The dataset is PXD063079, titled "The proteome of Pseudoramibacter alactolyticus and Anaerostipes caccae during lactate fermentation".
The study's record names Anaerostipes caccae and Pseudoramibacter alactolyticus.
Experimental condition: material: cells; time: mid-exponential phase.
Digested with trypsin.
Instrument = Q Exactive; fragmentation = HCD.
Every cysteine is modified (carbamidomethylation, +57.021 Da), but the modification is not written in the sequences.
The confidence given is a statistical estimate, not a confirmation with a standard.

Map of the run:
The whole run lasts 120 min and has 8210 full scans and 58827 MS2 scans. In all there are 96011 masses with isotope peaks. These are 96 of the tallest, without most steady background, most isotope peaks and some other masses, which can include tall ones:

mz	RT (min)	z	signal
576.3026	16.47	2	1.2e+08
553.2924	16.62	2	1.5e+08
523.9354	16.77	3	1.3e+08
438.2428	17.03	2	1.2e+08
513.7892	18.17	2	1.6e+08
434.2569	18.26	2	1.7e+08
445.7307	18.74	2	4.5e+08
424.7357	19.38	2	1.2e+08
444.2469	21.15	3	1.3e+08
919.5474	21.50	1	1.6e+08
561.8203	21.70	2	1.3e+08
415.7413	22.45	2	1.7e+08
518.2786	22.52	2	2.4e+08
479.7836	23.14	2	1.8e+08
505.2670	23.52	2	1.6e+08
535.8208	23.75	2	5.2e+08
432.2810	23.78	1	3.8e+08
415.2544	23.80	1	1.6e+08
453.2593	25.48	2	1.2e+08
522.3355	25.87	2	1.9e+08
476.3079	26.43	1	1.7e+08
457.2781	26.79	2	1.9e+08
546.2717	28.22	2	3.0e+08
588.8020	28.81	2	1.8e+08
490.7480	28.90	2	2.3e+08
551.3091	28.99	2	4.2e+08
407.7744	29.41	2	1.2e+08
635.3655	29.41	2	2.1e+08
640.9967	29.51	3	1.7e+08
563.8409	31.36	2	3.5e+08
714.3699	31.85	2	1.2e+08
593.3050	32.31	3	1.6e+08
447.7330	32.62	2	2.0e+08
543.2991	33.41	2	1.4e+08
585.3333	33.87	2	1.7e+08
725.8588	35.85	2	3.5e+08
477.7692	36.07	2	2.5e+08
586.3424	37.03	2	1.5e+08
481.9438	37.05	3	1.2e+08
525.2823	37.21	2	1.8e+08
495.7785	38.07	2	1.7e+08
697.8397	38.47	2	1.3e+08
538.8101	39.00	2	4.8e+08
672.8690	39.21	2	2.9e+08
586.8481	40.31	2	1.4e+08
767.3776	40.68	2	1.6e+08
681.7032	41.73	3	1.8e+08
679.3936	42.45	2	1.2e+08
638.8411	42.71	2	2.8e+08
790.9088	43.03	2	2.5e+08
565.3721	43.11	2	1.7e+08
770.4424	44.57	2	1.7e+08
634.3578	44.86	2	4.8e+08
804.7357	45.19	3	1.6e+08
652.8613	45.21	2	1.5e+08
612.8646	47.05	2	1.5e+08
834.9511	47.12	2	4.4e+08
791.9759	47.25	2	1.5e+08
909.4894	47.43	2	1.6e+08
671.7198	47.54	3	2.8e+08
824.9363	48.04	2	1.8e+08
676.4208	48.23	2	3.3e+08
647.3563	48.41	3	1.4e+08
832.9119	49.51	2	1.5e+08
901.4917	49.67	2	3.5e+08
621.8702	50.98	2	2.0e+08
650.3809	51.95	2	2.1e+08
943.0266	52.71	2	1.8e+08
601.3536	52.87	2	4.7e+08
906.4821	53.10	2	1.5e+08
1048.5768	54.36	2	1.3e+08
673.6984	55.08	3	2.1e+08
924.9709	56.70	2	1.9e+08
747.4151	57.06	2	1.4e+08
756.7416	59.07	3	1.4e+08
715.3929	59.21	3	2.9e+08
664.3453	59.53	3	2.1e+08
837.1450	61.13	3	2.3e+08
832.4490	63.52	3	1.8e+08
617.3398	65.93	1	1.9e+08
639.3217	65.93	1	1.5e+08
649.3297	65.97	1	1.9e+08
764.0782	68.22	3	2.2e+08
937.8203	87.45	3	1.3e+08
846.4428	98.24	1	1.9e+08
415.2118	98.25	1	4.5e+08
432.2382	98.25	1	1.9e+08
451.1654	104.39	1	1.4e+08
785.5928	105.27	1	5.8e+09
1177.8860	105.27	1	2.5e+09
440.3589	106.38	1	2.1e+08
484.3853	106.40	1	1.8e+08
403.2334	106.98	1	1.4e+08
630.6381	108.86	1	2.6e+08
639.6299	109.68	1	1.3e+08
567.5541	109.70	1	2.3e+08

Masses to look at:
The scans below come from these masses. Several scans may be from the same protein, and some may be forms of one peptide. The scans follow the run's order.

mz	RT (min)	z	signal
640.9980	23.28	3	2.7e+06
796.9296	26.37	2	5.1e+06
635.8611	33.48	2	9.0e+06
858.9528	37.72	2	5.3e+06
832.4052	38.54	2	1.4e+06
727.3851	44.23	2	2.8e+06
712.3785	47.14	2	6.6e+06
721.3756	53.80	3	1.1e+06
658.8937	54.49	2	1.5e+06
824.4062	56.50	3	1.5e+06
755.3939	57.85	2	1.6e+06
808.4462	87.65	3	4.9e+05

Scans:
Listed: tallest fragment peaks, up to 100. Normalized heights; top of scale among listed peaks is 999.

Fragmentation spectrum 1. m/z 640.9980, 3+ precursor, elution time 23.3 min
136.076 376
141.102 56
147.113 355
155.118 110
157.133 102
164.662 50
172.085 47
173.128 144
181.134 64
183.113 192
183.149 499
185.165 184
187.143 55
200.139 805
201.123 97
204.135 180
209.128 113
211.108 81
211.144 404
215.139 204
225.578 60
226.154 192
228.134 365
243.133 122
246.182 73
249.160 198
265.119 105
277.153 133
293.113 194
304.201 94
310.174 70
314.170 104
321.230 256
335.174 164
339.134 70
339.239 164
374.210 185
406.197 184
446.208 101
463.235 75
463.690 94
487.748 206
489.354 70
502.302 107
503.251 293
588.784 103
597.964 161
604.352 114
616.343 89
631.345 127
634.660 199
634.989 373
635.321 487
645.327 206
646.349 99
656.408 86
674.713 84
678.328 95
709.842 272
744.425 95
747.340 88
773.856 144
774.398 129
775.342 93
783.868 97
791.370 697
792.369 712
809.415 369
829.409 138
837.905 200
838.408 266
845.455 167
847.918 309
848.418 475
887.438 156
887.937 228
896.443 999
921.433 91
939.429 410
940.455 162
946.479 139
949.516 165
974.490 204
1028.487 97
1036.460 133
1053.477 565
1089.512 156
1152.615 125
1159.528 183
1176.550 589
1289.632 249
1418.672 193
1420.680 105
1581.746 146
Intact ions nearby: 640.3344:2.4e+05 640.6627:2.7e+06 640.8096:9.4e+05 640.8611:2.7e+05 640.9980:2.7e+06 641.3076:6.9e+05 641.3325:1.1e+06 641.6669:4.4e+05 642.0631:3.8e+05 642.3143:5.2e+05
Annotation: y15(2+) at 896.443; y13(2+) at 791.370; y10 at 1176.550; internal PL-CO at 183.149; parent-NH3(3+) iso1 at 635.321; y14(2+) iso1 at 848.418; internal PL at 211.144; imm. Y at 136.076; parent-NH3(3+) at 634.989; y1 at 147.113; y14(2+) at 847.918; internal PLYE at 503.251; y12(2+) at 709.842; b14(2+) iso1 at 838.408; b3-H2O at 321.230; y11 at 1289.632; y15-NH3(2+) at 887.937; y11(2+) at 645.327; y8(2+) at 487.748; internal EI-CO at 215.139; y8 at 974.490; b14(2+) at 837.905; parent-H2O(3+) at 634.660; internal LY-CO at 249.160; internal YE at 293.113; y12 at 1418.672; internal IS-H2O at 183.113; b2 at 226.154; internal PLY at 374.210; internal LYE at 406.197; y10-NH3 at 1159.528; y7 at 845.455; b3 at 339.239; y15(3+) at 597.964; y9 at 1089.512; b15(2+) at 887.438; y13 at 1581.746; internal IS-CO at 173.128; b8 at 946.479; internal LY at 277.153; b5 at 631.345; internal EI at 243.133; b2-NH3 at 209.128; b4 at 502.302; internal YE-CO at 265.119; y10(2+) at 588.784; internal IS at 201.123; b6 at 744.425; y2 at 246.182
Candidate peptides:
* KPLYEISDEAERENVK picked at isotope +1 [near certain]

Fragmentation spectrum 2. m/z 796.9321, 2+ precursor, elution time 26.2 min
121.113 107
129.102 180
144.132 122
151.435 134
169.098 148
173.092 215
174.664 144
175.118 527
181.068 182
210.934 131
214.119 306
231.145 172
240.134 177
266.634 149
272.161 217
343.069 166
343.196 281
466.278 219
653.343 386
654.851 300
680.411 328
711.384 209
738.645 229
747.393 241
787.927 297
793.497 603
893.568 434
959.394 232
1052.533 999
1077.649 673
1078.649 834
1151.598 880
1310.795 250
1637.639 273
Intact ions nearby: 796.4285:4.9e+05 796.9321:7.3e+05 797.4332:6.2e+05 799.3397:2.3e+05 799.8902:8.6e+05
Annotation: y9 at 1052.533; y10 at 1151.598; y1 at 175.118; y5 at 653.343; parent-H2O(2+) at 787.927; b4 at 343.196; internal TIG at 272.161; b2 at 173.092
Candidate peptides:
* ATIGVVGNLDHQNVR [very likely]

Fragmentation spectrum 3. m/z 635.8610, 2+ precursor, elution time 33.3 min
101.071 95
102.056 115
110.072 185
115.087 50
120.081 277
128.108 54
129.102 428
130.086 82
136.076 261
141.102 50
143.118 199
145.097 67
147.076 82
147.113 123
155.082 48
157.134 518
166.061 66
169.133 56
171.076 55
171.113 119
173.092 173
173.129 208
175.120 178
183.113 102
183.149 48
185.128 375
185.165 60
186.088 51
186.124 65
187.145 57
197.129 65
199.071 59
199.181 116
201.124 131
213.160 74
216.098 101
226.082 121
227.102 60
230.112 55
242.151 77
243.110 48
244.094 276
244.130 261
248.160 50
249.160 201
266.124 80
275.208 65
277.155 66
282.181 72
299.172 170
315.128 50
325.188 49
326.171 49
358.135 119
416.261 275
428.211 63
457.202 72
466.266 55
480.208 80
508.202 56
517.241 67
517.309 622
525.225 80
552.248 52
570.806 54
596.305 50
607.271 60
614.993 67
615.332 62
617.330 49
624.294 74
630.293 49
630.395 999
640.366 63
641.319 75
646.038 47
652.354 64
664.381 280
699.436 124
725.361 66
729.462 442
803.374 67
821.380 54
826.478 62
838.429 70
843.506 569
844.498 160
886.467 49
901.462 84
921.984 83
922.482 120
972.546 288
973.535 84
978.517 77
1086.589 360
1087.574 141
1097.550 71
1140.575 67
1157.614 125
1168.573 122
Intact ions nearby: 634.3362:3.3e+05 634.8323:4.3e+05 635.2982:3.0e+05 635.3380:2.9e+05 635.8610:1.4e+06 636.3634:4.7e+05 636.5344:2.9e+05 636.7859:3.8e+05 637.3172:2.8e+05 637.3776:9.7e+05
Annotation: y6 at 630.395; y5 at 517.309; y8 at 843.506; a2 at 157.134; y7 at 729.462; b2 at 185.128; y10 at 1086.589; y9 at 972.546; internal NE at 244.094; y4 at 416.261; y1 at 175.120; b3 at 299.172; internal NE-H2O at 226.082; internal NEN at 358.135; imm. E at 102.056; internal NE-CO at 216.098; b5-NH3 at 525.225; internal GAL at 242.151; b6 at 641.319; internal VL at 213.160; b6-NH3 at 624.294; internal NENV at 457.202; b8-NH3 at 838.429; b4 at 428.211; y8-NH3 at 826.478; internal VL-CO at 185.165; internal TGA at 230.112; y11-NH3(2+) at 570.806; internal AN at 186.088; internal ANE at 315.128
Candidate peptides:
* LANENVLTGALR [near certain]

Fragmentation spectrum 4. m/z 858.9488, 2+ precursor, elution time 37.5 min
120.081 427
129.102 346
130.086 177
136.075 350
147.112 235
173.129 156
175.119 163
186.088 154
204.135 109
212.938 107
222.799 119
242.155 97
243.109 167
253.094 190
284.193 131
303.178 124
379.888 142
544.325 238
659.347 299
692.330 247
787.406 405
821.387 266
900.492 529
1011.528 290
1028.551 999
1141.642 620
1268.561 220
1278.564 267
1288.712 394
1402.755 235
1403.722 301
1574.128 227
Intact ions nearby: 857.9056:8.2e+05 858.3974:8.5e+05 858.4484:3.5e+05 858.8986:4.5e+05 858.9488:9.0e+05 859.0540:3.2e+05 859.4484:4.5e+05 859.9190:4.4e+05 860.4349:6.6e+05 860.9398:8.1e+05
Annotation: y8 at 1028.551; y9 at 1141.642; y7 at 900.492; imm. F at 120.081; y6 at 787.406; y10 at 1288.712; y5 at 659.347; y8-NH3 at 1011.528; y4 at 544.325; y11 at 1402.755; internal NQ at 243.109; y1 at 175.119; b2 at 186.088; y2 at 303.178
Candidate peptides:
* ANQNFIQLQDQLQR picked at isotope +1 [near certain]

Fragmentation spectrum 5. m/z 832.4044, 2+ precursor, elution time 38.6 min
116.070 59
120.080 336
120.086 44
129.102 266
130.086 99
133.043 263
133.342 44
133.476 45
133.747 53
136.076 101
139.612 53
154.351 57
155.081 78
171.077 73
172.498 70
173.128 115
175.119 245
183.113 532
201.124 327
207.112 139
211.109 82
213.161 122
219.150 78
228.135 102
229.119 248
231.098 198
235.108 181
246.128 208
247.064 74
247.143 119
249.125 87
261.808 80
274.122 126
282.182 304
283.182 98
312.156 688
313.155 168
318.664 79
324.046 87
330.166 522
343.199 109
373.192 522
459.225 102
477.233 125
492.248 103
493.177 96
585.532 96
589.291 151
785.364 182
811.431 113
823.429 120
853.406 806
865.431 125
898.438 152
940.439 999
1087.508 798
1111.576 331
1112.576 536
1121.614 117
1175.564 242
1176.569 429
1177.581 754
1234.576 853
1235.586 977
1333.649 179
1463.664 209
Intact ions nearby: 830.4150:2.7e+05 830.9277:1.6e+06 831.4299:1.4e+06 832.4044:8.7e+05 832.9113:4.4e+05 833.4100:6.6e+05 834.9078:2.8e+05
Annotation: y8 at 940.439; y10 iso1 at 1235.586; y10 at 1234.576; y7 at 853.406; y9 at 1087.508; b3-H2O at 312.156; b2-H2O at 183.113; b3 at 330.166; imm. F at 120.080; b2 at 201.124; internal EV at 229.119; y1 at 175.119; internal TE at 231.098; internal FS at 235.108; y11 at 1333.649; internal FS-CO at 207.112; internal TEVF at 477.233; internal VF at 247.143; a2 at 173.128; imm. Y at 136.076; internal EV-H2O at 211.109; internal VF-CO at 219.150
Candidate peptides:
* VTEVFFSPTYSTER picked at isotope +1 [near certain]

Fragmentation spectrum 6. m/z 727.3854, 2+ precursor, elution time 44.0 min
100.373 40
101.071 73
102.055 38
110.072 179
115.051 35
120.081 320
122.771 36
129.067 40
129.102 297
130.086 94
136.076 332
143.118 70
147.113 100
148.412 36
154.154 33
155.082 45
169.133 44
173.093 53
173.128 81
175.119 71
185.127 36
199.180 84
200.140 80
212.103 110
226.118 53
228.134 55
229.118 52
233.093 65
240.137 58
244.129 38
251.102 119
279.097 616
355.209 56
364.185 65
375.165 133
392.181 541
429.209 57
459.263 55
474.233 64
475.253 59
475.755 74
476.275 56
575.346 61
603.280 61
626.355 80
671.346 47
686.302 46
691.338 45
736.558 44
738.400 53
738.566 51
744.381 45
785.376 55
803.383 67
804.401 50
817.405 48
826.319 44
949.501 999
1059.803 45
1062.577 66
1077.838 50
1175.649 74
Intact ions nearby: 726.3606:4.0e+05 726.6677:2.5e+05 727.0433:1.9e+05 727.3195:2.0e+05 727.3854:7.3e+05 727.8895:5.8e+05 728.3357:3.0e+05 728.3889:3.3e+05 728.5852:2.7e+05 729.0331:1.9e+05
Annotation: y8 at 949.501; b2 at 279.097; b3 at 392.181; imm. Y at 136.076; y1-H2O at 129.102; internal PNY at 375.165; a2 at 251.102; internal PN at 212.103; y1 at 147.113; y1-NH3 at 130.086; y10 at 1175.649; y9 at 1062.577; a3 at 364.185; internal PNYV at 474.233; y5 at 575.346; internal PNYVE at 603.280; y8(2+) at 475.253; y4 at 476.275; y6 at 738.400; internal DL at 229.118; imm. E at 102.055
Candidate peptides:
* YDLIPNYVETVK [near certain]

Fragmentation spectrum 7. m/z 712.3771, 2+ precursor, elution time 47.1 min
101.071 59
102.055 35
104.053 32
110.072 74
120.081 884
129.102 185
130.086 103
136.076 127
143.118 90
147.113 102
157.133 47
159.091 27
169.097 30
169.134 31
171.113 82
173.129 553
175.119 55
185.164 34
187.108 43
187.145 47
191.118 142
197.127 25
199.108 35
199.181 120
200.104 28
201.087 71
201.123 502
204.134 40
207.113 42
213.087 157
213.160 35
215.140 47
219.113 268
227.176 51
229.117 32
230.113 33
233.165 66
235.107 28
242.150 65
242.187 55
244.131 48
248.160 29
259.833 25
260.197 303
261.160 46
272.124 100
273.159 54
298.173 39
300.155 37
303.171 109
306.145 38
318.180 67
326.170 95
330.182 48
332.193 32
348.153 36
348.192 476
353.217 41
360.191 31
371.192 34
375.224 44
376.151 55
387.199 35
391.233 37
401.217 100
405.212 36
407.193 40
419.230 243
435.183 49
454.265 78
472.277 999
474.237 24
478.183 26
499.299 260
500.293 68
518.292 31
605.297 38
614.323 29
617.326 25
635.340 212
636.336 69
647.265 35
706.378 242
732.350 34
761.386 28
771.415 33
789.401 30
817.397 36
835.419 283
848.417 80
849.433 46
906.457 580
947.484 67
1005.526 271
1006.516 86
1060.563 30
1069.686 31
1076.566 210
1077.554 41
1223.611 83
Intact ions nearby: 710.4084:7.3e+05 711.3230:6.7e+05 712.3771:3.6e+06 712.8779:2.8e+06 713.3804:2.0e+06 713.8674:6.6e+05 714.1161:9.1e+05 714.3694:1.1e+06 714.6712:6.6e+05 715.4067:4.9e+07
Annotation: y4 at 472.277; imm. F at 120.081; y8 at 906.457; a2 at 173.129; b2 at 201.123; b3 at 348.192; y2 at 260.197; y7 at 835.419; y9 at 1005.526; internal FA at 219.113; b4 at 419.230; y6 at 706.378; y5 at 635.340; y10 at 1076.566; y1-H2O at 129.102; internal PD at 213.087; internal FA-CO at 191.118; imm. Y at 136.076; y1-NH3 at 130.086; y1 at 147.113; internal AEA at 272.124; b4-H2O at 401.217; internal PDL at 326.170; internal AV-CO at 143.118; internal AV at 171.113; y4-H2O at 454.265; internal AE at 201.087; internal FAV at 318.180; internal LF-CO at 233.165; internal AVA at 242.150; y2-H2O at 242.187; internal YPD at 376.151; b3-H2O at 330.182; internal LF at 261.160; y3 at 375.224; internal AY-CO at 207.113; a4 at 391.233; internal VAE at 300.155; imm. E at 102.055; internal AVAE at 371.192; internal DL at 229.117; b5 at 518.292; internal AY at 235.107; y5-H2O at 617.326
Candidate peptides:
* SLFAVAEAYPDLK [near certain]

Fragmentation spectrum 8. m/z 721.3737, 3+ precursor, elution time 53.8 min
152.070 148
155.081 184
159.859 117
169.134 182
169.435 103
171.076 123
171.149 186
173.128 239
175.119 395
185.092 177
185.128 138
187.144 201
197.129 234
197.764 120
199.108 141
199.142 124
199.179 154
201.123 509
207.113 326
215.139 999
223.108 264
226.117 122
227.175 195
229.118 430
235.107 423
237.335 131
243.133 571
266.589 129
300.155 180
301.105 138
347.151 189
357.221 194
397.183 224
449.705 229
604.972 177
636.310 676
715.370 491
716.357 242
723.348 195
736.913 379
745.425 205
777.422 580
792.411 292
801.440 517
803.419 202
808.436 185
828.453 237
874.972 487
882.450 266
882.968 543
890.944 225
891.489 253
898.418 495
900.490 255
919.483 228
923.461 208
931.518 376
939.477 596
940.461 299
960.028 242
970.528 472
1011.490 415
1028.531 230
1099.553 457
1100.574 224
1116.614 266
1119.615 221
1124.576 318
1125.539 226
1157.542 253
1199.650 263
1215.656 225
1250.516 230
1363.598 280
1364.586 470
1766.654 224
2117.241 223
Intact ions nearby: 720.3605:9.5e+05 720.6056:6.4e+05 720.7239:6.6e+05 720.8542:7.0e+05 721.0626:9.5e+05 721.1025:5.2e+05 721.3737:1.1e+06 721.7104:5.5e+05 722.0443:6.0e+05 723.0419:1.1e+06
Annotation: y6 at 636.310; y9 at 939.477; y17-H2O(2+) at 882.968; b8 at 898.418; parent-H2O(3+) at 715.370; b9 at 1011.490; y1 at 175.119; b10 at 1124.576; y8 at 792.411; b8(2+) at 449.705; b15-H2O(2+) at 803.419
Candidate peptides:
* IHEFGAQDLIVFGVPSYGGR [very likely]

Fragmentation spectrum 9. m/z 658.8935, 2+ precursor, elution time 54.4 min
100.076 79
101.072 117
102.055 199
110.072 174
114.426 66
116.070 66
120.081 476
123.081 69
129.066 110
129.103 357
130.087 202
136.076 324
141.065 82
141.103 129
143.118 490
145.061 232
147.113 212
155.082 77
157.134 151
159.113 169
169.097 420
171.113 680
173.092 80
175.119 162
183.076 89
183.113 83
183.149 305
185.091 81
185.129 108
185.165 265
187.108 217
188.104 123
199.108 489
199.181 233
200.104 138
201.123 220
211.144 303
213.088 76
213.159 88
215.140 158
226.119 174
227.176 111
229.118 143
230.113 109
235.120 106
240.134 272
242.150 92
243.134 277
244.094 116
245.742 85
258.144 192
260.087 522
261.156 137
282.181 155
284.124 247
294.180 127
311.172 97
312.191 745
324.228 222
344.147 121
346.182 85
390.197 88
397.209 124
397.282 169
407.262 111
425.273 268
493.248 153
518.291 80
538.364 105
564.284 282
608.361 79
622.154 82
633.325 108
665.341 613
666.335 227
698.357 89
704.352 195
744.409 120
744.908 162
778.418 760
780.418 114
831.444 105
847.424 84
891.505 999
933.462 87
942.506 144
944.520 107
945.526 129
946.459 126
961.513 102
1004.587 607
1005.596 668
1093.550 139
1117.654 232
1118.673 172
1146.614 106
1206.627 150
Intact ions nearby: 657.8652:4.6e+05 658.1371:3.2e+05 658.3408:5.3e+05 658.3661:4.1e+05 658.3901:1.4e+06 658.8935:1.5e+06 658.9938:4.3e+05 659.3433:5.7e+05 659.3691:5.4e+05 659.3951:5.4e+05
Annotation: y8 at 891.505; y7 at 778.418; b3 at 312.191; a2 at 171.113; y9 iso1 at 1005.596; y6 at 665.341; y9 at 1004.587; b2 at 199.108; imm. F at 120.081; y5 at 564.284; b4 at 425.273; y10 at 1117.654; internal PII at 324.228; a4 at 397.282; y1 at 175.119; y4 at 493.248; b3-H2O at 294.180; b4-H2O at 407.262; b5 at 538.364; y3 at 346.182
Candidate peptides:
* TPIILLTAFGNR picked at isotope +1 [near certain]

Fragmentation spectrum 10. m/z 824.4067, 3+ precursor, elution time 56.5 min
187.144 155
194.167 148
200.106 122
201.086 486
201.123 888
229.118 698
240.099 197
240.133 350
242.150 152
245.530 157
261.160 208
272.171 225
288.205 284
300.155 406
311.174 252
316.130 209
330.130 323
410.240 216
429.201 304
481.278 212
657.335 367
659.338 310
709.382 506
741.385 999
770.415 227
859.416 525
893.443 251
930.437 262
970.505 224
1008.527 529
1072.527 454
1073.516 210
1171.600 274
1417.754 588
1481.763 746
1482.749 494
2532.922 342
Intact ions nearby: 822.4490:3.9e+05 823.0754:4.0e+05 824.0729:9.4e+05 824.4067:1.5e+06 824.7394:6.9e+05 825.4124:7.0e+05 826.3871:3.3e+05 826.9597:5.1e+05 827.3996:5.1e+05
Annotation: y15(2+) at 741.385; a2 at 201.123; y15 at 1481.763; b2 at 229.118; y10-CH4SO at 1008.527; y7 at 859.416; y15-CH4SO(2+) at 709.382; internal AE at 201.086; y10 at 1072.527; b3 at 300.155; y13(2+) at 657.335; internal PAA at 240.133; internal AEE at 330.130; y5 at 659.338; b4 at 429.201; y11 at 1171.600; y8 at 930.437; internal PAAA at 311.174; internal PAAAV at 410.240; internal PAAAVA at 481.278; internal AAV at 242.150
Candidate peptides:
* DLAEEQGFVPAAAVAAAAEHSIM(ox)R picked at isotope +1 [likely]
* DLAEEQGFVPAAAVAAAAEH(ox)SIMR picked at isotope +1 [long shot]
Localization is not certain.

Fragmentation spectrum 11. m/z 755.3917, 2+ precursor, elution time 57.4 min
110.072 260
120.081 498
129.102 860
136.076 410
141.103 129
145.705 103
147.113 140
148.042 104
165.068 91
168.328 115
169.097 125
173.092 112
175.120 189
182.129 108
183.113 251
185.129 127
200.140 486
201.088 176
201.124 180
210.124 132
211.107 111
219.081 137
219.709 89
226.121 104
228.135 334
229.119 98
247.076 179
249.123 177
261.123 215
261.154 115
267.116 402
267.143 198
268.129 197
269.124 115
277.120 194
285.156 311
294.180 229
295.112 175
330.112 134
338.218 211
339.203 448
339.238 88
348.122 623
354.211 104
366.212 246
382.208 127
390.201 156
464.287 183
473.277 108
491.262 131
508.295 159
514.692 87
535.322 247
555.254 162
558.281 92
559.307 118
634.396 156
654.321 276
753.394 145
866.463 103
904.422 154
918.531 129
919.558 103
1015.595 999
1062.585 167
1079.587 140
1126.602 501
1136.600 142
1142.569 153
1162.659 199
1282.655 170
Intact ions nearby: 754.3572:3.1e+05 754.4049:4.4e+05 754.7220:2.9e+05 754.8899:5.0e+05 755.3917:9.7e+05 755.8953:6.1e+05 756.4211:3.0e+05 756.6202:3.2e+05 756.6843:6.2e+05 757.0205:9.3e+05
Annotation: y10 at 1015.595; y1-H2O at 129.102; b3 at 348.122; imm. F at 120.081; y5 at 535.322; y2 at 294.180; y11 at 1162.659; y4 at 464.287; b2 at 201.088; y10(2+) at 508.295; y6 at 634.396; y1 at 147.113; b3-H2O at 330.112; y9 at 918.531; internal PGNI at 382.208; internal PGN at 269.124; a2 at 173.092
Candidate peptides:
* AEM(ox)FPGNIVAGIFK [near certain]
Likely interfering peptide: QVGVPYIVVFM(ox)NK, 2+, precursor 755.41. Ions: b2 at 228.135; y2 at 261.154; b3 at 285.156; y4 at 555.254; y6 at 753.394; y9 at 1126.602

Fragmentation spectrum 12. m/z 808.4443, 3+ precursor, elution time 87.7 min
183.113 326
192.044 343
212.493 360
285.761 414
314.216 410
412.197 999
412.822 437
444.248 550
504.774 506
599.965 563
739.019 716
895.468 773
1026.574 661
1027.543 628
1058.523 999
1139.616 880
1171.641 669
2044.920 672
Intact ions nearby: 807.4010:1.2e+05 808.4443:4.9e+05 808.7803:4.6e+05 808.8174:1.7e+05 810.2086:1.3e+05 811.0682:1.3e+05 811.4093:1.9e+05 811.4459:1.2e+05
Annotation: y4 at 412.197; y9 at 1058.523; y8 at 895.468; b5 at 444.248; b2-H2O at 183.113
Candidate peptides:
* ISGVSPADISVLLIYLEQLHQGA [toss-up]

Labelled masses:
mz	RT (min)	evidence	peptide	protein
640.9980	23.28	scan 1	KPLYEISDEAERENVK picked at isotope +1	LemA family protein (B0MHM1)
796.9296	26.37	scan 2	ATIGVVGNLDHQNVR	rplB
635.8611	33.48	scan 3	LANENVLTGALR	LemA family protein (B0MHM1)
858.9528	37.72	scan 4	ANQNFIQLQDQLQR picked at isotope +1	LemA family protein (B0MHM1)
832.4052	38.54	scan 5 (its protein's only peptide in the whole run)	VTEVFFSPTYSTER picked at isotope +1	4Fe-4S binding domain protein (B0MI82) (rests on one peptide)
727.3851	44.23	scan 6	YDLIPNYVETVK	LemA family protein (B0MHM1)
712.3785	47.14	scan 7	SLFAVAEAYPDLK	LemA family protein (B0MHM1)
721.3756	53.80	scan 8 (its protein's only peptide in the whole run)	IHEFGAQDLIVFGVPSYGGR	4Fe-4S binding domain protein (B0MI82) (rests on one peptide)
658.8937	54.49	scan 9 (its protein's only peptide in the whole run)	TPIILLTAFGNR picked at isotope +1	4Fe-4S binding domain protein (B0MI82) (rests on one peptide)
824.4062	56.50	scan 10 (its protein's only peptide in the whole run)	DLAEEQGFVPAAAVAAAAEHSIM(ox)R picked at isotope +1 (site uncertain)	4Fe-4S binding domain protein (B0MI82) (rests on one peptide)
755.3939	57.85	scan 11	AEM(ox)FPGNIVAGIFK	LemA family protein (B0MHM1)
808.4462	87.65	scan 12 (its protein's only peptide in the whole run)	ISGVSPADISVLLIYLEQLHQGA (uncertain)	mnmG, if the peptide is right (rests on one peptide)

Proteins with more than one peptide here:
- Scans 1, 3, 4, 6, 7 and 11: 6 peptides of LemA family protein (ANACAC_02983, B0MHM1, Anaerostipes caccae). These scans cover residues 47-58, 88-126, 149-162 and 166-181 of its 184 residues.
- Scans 5, 8, 9 and 10: 4 peptides of 4Fe-4S binding domain protein (ANACAC_03336, B0MI82, Anaerostipes caccae). These scans cover residues 6-19, 46-65, 82-93 and 104-127 of its 260 residues.